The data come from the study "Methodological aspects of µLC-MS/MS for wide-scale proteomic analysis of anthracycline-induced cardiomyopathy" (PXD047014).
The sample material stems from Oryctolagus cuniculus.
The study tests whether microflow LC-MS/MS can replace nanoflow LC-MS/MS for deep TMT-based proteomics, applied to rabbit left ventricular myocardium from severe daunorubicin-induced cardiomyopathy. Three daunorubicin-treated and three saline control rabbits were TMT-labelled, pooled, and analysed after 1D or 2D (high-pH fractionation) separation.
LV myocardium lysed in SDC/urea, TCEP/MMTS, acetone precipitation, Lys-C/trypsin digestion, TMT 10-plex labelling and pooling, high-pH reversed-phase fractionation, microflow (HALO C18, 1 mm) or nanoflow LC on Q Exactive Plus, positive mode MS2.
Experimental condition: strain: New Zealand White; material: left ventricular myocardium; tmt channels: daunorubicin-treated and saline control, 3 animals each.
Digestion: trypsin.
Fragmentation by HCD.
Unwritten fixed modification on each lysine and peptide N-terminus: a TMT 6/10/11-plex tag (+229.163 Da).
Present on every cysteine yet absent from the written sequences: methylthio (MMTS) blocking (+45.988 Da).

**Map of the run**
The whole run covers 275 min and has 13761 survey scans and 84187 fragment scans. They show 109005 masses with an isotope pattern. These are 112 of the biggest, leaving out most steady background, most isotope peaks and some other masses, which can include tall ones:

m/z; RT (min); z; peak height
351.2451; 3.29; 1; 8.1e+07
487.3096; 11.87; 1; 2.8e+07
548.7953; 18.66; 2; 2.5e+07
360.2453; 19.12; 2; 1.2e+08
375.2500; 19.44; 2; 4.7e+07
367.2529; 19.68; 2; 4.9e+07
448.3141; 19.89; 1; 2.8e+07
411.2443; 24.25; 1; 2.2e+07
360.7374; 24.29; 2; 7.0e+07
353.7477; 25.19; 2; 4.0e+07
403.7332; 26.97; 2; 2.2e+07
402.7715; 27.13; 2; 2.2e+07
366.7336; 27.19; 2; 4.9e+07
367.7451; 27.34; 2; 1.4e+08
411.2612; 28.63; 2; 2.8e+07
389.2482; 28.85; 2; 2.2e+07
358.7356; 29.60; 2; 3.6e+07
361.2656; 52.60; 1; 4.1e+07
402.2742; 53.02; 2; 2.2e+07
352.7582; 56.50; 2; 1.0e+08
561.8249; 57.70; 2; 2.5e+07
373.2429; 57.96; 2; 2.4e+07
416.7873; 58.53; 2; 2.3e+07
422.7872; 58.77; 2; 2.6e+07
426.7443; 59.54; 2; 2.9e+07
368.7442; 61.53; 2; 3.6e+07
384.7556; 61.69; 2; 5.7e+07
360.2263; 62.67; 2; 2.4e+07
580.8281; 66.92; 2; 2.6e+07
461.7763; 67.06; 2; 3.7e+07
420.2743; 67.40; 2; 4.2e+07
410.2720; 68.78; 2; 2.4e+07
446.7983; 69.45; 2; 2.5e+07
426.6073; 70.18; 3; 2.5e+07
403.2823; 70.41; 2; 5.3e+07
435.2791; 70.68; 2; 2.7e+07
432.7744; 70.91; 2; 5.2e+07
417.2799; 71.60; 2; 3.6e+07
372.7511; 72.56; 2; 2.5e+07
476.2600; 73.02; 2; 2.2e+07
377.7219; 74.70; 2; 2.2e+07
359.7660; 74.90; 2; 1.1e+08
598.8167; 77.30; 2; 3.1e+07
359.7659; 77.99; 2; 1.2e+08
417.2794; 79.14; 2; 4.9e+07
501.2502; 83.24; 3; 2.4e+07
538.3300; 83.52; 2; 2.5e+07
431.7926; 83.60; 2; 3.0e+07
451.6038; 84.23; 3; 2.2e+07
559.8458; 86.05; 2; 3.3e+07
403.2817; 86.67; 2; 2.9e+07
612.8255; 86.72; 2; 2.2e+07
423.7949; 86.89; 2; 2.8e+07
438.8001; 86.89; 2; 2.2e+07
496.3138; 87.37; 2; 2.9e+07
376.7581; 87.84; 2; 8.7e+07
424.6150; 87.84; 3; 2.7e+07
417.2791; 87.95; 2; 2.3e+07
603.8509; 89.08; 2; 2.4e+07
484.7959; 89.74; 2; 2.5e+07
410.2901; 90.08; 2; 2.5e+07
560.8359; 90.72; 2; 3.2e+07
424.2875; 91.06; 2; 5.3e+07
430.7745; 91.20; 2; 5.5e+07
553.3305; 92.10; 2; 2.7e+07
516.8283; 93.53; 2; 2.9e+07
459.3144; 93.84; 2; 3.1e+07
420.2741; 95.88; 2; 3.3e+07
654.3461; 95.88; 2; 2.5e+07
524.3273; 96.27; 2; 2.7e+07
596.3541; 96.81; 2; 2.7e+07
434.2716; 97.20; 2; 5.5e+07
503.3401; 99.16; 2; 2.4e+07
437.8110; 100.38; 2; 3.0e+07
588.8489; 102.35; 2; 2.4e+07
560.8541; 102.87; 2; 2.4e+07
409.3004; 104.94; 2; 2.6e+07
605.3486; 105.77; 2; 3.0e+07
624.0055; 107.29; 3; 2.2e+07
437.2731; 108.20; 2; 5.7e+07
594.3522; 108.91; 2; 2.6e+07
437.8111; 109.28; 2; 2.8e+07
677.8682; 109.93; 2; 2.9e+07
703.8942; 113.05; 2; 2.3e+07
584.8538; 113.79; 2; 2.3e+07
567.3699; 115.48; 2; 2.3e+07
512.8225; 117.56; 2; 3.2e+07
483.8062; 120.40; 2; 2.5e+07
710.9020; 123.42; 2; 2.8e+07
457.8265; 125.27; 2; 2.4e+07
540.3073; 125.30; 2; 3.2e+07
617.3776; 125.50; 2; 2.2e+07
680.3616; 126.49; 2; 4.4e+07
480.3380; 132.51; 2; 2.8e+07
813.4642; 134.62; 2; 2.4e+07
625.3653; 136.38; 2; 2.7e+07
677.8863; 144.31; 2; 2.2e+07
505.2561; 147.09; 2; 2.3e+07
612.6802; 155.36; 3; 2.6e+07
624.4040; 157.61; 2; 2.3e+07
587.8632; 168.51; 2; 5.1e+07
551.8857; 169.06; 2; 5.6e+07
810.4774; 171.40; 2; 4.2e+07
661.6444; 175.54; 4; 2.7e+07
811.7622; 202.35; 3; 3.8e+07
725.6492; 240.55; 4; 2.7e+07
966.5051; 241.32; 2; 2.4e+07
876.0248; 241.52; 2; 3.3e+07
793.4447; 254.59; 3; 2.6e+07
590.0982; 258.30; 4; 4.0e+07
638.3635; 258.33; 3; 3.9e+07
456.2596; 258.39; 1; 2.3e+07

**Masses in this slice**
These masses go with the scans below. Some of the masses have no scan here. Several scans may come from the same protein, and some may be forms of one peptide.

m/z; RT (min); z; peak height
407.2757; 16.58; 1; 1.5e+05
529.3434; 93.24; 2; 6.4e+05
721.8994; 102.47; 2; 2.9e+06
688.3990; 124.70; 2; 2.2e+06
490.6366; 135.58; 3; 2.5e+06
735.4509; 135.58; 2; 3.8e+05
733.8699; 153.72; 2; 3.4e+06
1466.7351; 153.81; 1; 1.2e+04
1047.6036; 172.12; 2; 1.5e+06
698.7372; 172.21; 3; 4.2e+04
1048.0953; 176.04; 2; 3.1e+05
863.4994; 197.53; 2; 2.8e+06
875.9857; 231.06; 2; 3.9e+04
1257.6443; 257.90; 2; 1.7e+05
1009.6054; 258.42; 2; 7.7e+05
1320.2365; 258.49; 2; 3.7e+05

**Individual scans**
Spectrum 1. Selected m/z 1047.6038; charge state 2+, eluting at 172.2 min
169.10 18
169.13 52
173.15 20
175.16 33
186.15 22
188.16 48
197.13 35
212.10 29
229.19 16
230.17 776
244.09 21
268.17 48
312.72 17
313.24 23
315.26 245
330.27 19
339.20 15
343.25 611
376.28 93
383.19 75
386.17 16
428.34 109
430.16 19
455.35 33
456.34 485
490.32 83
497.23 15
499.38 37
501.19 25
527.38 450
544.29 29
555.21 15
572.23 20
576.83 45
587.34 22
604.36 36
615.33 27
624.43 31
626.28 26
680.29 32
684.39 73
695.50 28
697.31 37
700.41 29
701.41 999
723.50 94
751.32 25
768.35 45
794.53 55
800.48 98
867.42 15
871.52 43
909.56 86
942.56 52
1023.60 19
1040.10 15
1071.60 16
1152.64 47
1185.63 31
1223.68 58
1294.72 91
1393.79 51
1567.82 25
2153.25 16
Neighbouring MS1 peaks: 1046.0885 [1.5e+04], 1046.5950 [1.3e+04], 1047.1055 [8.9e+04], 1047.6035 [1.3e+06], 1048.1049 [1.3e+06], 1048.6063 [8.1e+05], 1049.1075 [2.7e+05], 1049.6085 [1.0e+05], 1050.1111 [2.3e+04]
Match: LIAPVADNEAAVPNNK (99%)
Protein: L-lactate dehydrogenase (LDHB, A0A5F9DPL1)
Fragment assignments: 169.10 is internal AP, 169.13 is internal PV-CO, 197.13 is internal PV, 212.10 is internal PN, 230.17 is intact tag, 244.09 is internal NE, 268.17 is internal APV, 315.26 is a1, 339.20 is internal APVA, 343.25 is b1, 376.28 is y1, 383.19 is internal PVAD, 386.17 is internal NEAA, 428.34 is a2, 430.16 is internal ADNE, 456.34 is b2, 490.32 is y2, 497.23 is internal PVADN, 499.38 is a3, 527.38 is b3, 587.34 is y3-NH3, 604.36 is y3, 624.43 is b4, 626.28 is internal PVADNE, 684.39 is y4-NH3, 695.50 is a5, 701.41 is y4, 723.50 is b5, 794.53 is b6, 800.48 is y5, 871.52 is y6, 909.56 is b7, 942.56 is y7, 1023.60 is b8, 1071.60 is y8, 1152.64 is b9, 1185.63 is y9, 1223.68 is b10, 1294.72 is b11, 1393.79 is b12, 1567.82 is y13

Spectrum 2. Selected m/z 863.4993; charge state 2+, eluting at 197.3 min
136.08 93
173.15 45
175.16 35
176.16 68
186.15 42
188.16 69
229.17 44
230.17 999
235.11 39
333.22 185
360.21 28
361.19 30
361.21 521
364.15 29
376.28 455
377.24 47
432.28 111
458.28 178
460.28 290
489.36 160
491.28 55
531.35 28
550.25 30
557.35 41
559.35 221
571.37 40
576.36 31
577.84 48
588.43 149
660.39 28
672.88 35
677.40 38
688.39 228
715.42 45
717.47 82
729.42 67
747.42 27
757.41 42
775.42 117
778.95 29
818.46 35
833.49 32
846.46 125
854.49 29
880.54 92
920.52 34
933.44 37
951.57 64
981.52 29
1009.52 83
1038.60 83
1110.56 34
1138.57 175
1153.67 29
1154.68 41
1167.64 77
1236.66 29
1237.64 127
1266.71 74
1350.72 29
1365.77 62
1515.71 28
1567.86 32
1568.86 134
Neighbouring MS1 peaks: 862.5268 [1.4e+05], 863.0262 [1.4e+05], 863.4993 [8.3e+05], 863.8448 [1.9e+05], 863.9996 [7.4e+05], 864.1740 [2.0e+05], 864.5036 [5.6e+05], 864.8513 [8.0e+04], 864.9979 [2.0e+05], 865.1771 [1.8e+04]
Match: MVVESAYEVIK (99%)
Protein: L-lactate dehydrogenase (LDHB, A0A5F9DPL1)
Fragment assignments: 136.08 is immonium Y, 230.17 is intact tag, 235.11 is internal AY, 333.22 is a1, 361.21 is b1, 364.15 is internal AYE, 376.28 is y1, 432.28 is a2, 460.28 is b2, 489.36 is y2, 531.35 is a3, 559.35 is b3, 588.43 is y3, 660.39 is a4, 688.39 is b4, 717.47 is y4, 747.42 is a5, 757.41 is b5-H2O, 775.42 is b5, 818.46 is a6, 846.46 is b6, 854.49 is prec-H2O^2+, 880.54 is y5, 951.57 is y6, 1009.52 is b7, 1038.60 is y7, 1110.56 is a8, 1138.57 is b8, 1167.64 is y8, 1237.64 is b9, 1266.71 is y9, 1350.72 is b10, 1365.77 is y10

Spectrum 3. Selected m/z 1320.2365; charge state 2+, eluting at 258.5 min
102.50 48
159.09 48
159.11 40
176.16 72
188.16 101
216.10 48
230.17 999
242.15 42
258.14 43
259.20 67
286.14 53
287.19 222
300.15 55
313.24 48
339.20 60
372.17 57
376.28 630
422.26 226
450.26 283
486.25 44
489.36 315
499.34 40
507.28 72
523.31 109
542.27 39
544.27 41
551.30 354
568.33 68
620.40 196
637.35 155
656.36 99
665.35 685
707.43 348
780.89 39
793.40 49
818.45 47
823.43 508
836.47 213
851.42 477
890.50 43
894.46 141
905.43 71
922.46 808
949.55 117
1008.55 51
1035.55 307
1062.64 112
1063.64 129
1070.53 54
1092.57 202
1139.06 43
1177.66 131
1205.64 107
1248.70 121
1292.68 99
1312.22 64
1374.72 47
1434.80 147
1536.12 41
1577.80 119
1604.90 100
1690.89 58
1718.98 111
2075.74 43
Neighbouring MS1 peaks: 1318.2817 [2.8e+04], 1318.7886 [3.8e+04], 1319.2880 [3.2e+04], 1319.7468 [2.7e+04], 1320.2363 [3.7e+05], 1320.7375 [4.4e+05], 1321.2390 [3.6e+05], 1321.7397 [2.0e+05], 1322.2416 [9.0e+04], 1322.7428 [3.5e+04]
Match: GYTNWAIGLSVADLIESMLK (99%)
Protein: L-lactate dehydrogenase (LDHB, A0A5F9DPL1)
Fragment assignments: 159.09 is immonium W, 216.10 is internal TN, 230.17 is intact tag, 242.15 is internal AIG, 258.14 is internal GLS, 259.20 is a1, 286.14 is internal VAD, 287.19 is b1, 300.15 is internal ADL, 372.17 is internal NWA, 376.28 is y1, 422.26 is a2, 450.26 is b2, 489.36 is y2, 523.31 is a3, 551.30 is b3, 620.40 is y3, 637.35 is a4, 665.35 is b4, 707.43 is y4, 823.43 is a5, 836.47 is y5, 851.42 is b5, 894.46 is a6, 905.43 is b6-NH3, 922.46 is b6, 949.55 is y6, 1035.55 is b7, 1062.64 is y7, 1063.64 is y7 M+1, 1092.57 is b8, 1177.66 is y8, 1205.64 is b9, 1248.70 is y9, 1292.68 is b10, 1374.72 is b11-NH3, 1434.80 is y11, 1577.80 is b13, 1604.90 is y13, 1690.89 is b14

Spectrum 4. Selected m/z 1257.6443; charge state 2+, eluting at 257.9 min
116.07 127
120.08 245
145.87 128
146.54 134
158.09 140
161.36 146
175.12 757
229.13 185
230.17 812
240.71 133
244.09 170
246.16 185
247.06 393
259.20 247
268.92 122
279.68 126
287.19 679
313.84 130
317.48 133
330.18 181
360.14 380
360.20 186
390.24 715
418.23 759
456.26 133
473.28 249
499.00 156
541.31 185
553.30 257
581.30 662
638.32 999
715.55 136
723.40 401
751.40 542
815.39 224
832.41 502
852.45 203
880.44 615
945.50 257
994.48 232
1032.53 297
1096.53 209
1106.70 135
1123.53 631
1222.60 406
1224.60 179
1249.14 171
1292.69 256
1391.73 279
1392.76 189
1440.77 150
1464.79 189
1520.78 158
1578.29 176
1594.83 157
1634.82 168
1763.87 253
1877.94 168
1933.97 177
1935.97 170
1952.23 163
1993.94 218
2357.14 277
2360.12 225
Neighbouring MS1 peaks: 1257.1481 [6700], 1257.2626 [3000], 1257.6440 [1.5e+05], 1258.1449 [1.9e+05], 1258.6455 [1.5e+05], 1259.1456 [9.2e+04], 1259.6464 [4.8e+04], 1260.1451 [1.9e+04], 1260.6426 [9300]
Match: GMYGIENEVFLSLPCILNAR (99%)
Protein: L-lactate dehydrogenase (LDHB, A0A5F9DPL1)
Fragment assignments: 120.08 is immonium F, 158.09 is y1-NH3, 175.12 is y1, 229.13 is y2-NH3, 230.17 is intact tag, 244.09 is internal EN, 246.16 is y2, 247.06 is internal PC, 259.20 is a1, 287.19 is b1, 360.14 is internal LPC, 360.20 is y3, 390.24 is a2, 418.23 is b2, 456.26 is y4-NH3, 473.28 is y4, 553.30 is a3, 581.30 is b3, 638.32 is b4, 723.40 is a5, 751.40 is b5, 815.39 is y7-NH3, 832.41 is y7, 852.45 is a6, 880.44 is b6, 945.50 is y8, 994.48 is b7, 1032.53 is y9, 1123.53 is b8, 1222.60 is b9, 1249.14 is prec-NH3^2+, 1292.69 is y11, 1391.73 is y12, 1520.78 is y13, 1634.82 is y14, 1763.87 is y15, 1933.97 is y17

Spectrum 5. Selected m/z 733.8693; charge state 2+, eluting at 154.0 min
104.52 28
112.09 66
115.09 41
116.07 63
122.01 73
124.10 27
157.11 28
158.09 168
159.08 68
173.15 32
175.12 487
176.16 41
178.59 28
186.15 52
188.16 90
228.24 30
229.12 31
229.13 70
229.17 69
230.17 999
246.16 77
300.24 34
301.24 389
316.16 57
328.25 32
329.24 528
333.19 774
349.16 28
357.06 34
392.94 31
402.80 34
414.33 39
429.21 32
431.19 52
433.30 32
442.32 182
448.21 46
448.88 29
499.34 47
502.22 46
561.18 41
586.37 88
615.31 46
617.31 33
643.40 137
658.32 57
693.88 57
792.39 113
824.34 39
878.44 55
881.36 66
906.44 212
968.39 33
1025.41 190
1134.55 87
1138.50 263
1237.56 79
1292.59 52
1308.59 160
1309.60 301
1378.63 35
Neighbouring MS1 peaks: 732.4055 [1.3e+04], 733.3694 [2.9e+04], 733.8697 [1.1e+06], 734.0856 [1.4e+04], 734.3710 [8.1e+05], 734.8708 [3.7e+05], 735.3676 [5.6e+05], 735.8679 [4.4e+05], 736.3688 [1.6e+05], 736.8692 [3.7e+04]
Match: VIGSGCNLDSAR (99%)
Protein: L-lactate dehydrogenase (LDHB, A0A5F9DPL1) (or a close relative)
Fragment assignments: 112.09 is immonium R-NH3, 157.11 is y1-H2O, 158.09 is y1-NH3, 159.08 is internal SA, 175.12 is y1, 229.12 is internal LD, 229.13 is y2-NH3, 230.17 is intact tag, 246.16 is y2, 301.24 is a1, 316.16 is y3-NH3, 329.24 is b1, 333.19 is y3, 414.33 is a2, 431.19 is y4-NH3, 442.32 is b2, 448.21 is y4, 499.34 is b3, 586.37 is b4, 643.40 is b5, 658.32 is y6-NH3, 792.39 is b6, 824.34 is y7, 878.44 is a7, 881.36 is y8, 906.44 is b7, 968.39 is y9, 1025.41 is y10, 1134.55 is b9, 1138.50 is y11

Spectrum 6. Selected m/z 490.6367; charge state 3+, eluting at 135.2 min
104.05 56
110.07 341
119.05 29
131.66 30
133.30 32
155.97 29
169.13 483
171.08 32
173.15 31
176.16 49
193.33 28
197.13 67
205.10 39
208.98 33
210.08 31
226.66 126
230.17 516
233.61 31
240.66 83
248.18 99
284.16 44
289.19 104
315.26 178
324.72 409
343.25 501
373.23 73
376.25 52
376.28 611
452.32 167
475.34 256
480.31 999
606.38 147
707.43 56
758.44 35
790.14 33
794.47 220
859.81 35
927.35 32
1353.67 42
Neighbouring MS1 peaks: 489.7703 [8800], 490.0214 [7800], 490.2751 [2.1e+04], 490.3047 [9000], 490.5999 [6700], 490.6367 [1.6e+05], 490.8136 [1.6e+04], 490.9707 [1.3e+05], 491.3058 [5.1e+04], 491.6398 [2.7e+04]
Match: IHPVSTMVK (99%)
Protein: L-lactate dehydrogenase (LDHB, A0A5F9DPL1)
Fragment assignments: 104.05 is immonium M, 110.07 is immonium H, 169.13 is internal PV-CO, 197.13 is internal PV, 230.17 is intact tag, 240.66 is b2^2+, 284.16 is internal PVS, 289.19 is b3^2+, 315.26 is a1, 343.25 is b1, 373.23 is b5-H2O^2+, 376.28 is y1, 452.32 is a2, 475.34 is y2, 480.31 is b2, 606.38 is y3, 707.43 is y4, 794.47 is y5

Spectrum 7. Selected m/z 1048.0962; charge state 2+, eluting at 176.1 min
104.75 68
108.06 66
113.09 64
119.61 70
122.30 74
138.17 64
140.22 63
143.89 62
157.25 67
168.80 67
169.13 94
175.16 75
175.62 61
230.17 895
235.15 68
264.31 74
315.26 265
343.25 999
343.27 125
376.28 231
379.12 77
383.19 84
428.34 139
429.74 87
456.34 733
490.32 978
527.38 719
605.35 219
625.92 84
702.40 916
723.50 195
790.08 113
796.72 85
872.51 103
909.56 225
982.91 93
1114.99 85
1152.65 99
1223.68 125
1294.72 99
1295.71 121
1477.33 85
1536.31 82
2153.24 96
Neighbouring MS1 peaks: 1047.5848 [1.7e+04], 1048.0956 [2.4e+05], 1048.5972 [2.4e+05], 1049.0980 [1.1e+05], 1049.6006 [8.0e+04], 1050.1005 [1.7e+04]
Relative to scan 1, this peptide measures about 0.98 Da heavier. Shared peaks include scan 1's b3, b5, b7, b9, b10, b11, y1 and y2. Moved by the same mass: that scan's y3 to 605.35, y4 to 702.40, y6 to 872.51.
Match: LIAPVADNEAAVPN[+0.9840]NK (99%)
Protein: L-lactate dehydrogenase (LDHB, A0A5F9DPL1)
Fragment assignments: 230.17 is intact tag, 315.26 is a1, 343.25 is b1, 376.28 is y1, 383.19 is internal PVAD, 428.34 is a2, 456.34 is b2, 490.32 is y2, 527.38 is b3, 605.35 is y3, 702.40 is y4, 723.50 is b5, 872.51 is y6, 909.56 is b7, 1152.65 is b9, 1223.68 is b10, 1294.72 is b11

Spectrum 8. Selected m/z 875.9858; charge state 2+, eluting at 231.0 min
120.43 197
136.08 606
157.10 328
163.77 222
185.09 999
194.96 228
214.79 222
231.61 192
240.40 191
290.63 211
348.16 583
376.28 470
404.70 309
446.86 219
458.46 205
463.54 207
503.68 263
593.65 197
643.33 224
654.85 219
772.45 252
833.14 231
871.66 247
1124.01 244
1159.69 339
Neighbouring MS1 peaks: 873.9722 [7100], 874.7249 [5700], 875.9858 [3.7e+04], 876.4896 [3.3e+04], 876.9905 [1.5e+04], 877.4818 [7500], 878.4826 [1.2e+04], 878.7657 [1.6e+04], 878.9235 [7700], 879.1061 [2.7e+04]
Match: unknown

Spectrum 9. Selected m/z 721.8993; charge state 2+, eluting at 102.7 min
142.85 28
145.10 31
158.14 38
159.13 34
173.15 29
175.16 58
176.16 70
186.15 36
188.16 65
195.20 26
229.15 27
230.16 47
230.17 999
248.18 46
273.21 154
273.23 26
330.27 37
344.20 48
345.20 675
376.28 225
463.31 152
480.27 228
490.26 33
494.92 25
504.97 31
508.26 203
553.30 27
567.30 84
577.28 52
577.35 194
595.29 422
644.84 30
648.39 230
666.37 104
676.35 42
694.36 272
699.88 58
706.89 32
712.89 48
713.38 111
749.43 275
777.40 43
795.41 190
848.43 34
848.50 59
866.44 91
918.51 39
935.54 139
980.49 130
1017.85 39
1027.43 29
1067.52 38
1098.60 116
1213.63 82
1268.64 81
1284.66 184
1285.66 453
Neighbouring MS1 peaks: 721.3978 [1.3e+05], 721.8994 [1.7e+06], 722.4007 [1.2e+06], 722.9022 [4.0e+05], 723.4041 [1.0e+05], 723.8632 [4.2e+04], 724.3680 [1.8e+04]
Match: DYSVTANSK (99%)
Protein: L-lactate dehydrogenase (LDHB, A0A5F9DPL1)
Fragment assignments: 230.17 is intact tag, 345.20 is b1, 376.28 is y1, 463.31 is y2, 480.27 is a2, 508.26 is b2, 567.30 is a3, 577.28 is b3-H2O, 577.35 is y3, 595.29 is b3, 648.39 is y4, 666.37 is a4, 676.35 is b4-H2O, 694.36 is b4, 712.89 is prec-H2O^2+, 713.38 is prec-NH3^2+, 749.43 is y5, 777.40 is b5-H2O, 795.41 is b5, 848.43 is b6-H2O, 848.50 is y6, 866.44 is b6, 918.51 is y7-NH3, 935.54 is y7, 980.49 is b7, 1067.52 is b8, 1098.60 is y8

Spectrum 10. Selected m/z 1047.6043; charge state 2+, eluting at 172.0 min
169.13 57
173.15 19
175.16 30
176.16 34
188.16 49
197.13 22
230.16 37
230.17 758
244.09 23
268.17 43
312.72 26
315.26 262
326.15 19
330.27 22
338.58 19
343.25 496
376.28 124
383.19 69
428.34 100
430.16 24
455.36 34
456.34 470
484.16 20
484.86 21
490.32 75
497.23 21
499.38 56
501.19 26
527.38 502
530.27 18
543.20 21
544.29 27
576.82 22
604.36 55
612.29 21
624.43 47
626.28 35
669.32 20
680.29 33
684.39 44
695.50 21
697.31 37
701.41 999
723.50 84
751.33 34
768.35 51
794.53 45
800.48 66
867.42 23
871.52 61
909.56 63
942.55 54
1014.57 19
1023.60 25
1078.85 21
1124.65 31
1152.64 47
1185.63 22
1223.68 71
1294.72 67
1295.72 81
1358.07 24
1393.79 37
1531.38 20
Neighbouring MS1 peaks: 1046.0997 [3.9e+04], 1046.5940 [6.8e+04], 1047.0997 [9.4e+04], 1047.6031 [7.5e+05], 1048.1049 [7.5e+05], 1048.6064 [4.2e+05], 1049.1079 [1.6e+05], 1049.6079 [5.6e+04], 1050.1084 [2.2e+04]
The same precursor as scan 1 and at about the same time. The peaks in common include scan 1's y1, y2, y3, y4, y5, y6, y7 and y9.
Match: LIAPVADNEAAVPNNK (99%)
Protein: L-lactate dehydrogenase (LDHB, A0A5F9DPL1)
Fragment assignments: 169.13 is internal PV-CO, 197.13 is internal PV, 230.17 is intact tag, 244.09 is internal NE, 268.17 is internal APV, 315.26 is a1, 326.15 is internal PNN, 343.25 is b1, 376.28 is y1, 383.19 is internal PVAD, 428.34 is a2, 430.16 is internal ADNE, 456.34 is b2, 490.32 is y2, 497.23 is internal PVADN, 499.38 is a3, 527.38 is b3, 604.36 is y3, 624.43 is b4, 626.28 is internal PVADNE, 684.39 is y4-NH3, 695.50 is a5, 701.41 is y4, 723.50 is b5, 794.53 is b6, 800.48 is y5, 871.52 is y6, 909.56 is b7, 942.55 is y7, 1023.60 is b8, 1124.65 is a9, 1152.64 is b9, 1185.63 is y9, 1223.68 is b10, 1294.72 is b11, 1295.72 is b11 M+1, 1393.79 is b12

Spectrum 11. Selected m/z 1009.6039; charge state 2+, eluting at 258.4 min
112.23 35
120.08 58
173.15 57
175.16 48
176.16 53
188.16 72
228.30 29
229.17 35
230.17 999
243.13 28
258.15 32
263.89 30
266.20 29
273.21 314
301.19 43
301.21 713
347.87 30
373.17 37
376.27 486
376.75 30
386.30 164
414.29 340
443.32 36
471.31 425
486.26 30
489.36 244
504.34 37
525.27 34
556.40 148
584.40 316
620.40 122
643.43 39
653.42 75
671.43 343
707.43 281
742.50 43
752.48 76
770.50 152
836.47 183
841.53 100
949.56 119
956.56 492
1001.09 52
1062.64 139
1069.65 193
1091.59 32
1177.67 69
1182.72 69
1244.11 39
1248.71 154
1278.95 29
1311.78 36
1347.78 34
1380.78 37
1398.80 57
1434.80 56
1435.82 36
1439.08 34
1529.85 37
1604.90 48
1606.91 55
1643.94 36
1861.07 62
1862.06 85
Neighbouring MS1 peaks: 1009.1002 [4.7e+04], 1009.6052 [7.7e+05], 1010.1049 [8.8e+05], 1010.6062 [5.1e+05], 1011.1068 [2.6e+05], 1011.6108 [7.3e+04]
Compared with scan 3, this peptide measures about 621.27 Da lighter. Shared peaks include that scan's y4, y5, y6, y7, y8, y9, y11 and y13. Moved by the same mass: that scan's b7 to 414.29 (b2 here), b8 to 471.31 (b3 here), b10 to 671.43 (b5 here), b14 to 1069.65 (b9 here).
Match: AIGLSVADLIESMLK (99%)
Protein: L-lactate dehydrogenase (LDHB, A0A5F9DPL1)
Fragment assignments: 230.17 is intact tag, 243.13 is internal IE, 258.15 is internal GLS, 273.21 is a1, 301.21 is b1, 373.17 is internal SVAD, 376.27 is y1, 386.30 is a2, 414.29 is b2, 443.32 is a3, 471.31 is b3, 489.36 is y2, 556.40 is a4, 584.40 is b4, 620.40 is y3, 643.43 is a5, 653.42 is b5-H2O, 671.43 is b5, 707.43 is y4, 742.50 is a6, 752.48 is b6-H2O, 770.50 is b6, 836.47 is y5, 841.53 is b7, 949.56 is y6, 956.56 is b8, 1001.09 is prec-NH3^2+, 1062.64 is y7, 1069.65 is b9, 1177.67 is y8, 1182.72 is b10, 1248.71 is y9, 1311.78 is b11, 1347.78 is y10, 1398.80 is b12, 1434.80 is y11, 1529.85 is b13, 1604.90 is y13

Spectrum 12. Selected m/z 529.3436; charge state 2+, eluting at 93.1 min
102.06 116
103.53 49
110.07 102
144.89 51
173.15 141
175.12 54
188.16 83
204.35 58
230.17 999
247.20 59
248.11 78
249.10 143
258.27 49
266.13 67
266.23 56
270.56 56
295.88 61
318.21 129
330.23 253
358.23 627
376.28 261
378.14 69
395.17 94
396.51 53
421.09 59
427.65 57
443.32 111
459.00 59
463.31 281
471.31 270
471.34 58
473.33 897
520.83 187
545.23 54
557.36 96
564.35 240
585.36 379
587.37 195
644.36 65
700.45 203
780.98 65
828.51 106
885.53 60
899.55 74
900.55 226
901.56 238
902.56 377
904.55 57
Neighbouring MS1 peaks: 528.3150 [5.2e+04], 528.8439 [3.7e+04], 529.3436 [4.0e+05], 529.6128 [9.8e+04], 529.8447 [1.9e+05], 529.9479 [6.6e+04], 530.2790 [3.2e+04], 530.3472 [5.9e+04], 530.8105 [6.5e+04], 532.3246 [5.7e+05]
Match: no reliable match

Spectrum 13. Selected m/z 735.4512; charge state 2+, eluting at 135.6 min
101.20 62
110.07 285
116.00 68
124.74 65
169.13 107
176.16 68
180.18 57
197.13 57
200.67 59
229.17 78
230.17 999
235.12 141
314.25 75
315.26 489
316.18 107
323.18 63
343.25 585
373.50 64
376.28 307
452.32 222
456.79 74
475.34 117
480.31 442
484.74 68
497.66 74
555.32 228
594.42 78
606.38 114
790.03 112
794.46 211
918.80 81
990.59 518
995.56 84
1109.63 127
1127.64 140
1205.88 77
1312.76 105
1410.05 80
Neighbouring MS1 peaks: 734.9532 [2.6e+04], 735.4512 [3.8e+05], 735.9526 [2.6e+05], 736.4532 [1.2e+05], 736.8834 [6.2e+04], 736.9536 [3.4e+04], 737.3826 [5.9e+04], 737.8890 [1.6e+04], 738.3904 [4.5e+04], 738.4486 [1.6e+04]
The same neutral mass as scan 6, in a different charge state and at about the same time. Recurring here: that scan's b1, b2, y1, y2, y3 and y5.
Match: IHPVSTMVK (99%)
Protein: L-lactate dehydrogenase (LDHB, A0A5F9DPL1)
Fragment assignments: 110.07 is immonium H, 169.13 is internal PV-CO, 197.13 is internal PV, 230.17 is intact tag, 235.12 is internal HP, 315.26 is a1, 343.25 is b1, 376.28 is y1, 452.32 is a2, 475.34 is y2, 480.31 is b2, 555.32 is y8-H2O^2+, 606.38 is y3, 794.46 is y5, 990.59 is y7, 995.56 is b7, 1109.63 is y8-H2O, 1127.64 is y8

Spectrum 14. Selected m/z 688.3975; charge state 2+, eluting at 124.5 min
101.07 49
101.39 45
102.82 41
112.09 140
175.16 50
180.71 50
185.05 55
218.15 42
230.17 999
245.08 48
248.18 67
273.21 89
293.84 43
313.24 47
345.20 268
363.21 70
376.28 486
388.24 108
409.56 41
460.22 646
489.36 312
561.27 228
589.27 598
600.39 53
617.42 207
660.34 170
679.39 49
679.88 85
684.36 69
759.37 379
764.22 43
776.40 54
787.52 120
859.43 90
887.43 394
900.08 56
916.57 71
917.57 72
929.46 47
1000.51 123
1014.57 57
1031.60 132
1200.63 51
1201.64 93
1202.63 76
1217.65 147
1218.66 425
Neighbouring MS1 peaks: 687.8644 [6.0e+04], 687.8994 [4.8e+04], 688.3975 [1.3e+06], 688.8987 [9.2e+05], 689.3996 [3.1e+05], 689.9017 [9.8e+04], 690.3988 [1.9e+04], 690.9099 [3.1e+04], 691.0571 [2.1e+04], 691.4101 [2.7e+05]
Match: DDEVAQLK (99%)
Protein: L-lactate dehydrogenase (LDHB, A0A5F9DPL1)
Fragment assignments: 101.07 is immonium Q, 230.17 is intact tag, 245.08 is internal DE, 345.20 is b1, 376.28 is y1, 460.22 is b2, 489.36 is y2, 561.27 is a3, 589.27 is b3, 600.39 is y3-NH3, 617.42 is y3, 679.39 is prec-H2O^2+, 679.88 is prec-NH3^2+, 759.37 is b5, 787.52 is y5, 859.43 is a6, 887.43 is b6, 916.57 is y6, 917.57 is y6 M+1, 1000.51 is b7, 1014.57 is y7-NH3, 1031.60 is y7

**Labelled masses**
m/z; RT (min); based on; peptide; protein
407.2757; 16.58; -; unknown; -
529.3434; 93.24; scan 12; unknown; -
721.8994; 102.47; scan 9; DYSVTANSK; LDHB
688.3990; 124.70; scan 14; DDEVAQLK; LDHB
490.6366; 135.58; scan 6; IHPVSTMVK; LDHB
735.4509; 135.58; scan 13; IHPVSTMVK; LDHB
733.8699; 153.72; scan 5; VIGSGCNLDSAR; LDHB (or a close relative)
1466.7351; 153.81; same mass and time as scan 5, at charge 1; VIGSGCNLDSAR; LDHB (or a close relative)
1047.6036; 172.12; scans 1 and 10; LIAPVADNEAAVPNNK; LDHB
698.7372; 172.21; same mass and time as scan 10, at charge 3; LIAPVADNEAAVPNNK; LDHB
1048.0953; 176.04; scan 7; LIAPVADNEAAVPN[+0.9840]NK; LDHB
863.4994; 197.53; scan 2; MVVESAYEVIK; LDHB
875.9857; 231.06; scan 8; unknown; -
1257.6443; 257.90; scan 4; GMYGIENEVFLSLPCILNAR; LDHB
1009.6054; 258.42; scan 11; AIGLSVADLIESMLK; LDHB
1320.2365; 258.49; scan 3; GYTNWAIGLSVADLIESMLK; LDHB

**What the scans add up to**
- Scans 1, 2, 3, 4, 5, 6, 7, 9, 10, 11, 13 and 14: 9 peptides of L-lactate dehydrogenase (LDHB, A0A5F9DPL1). These scans cover residues 8-23, 83-91, 159-170, 234-244, 247-266, 271-299 and 311-318 of its 334 residues. 1 of the peptides could also come from a close relative.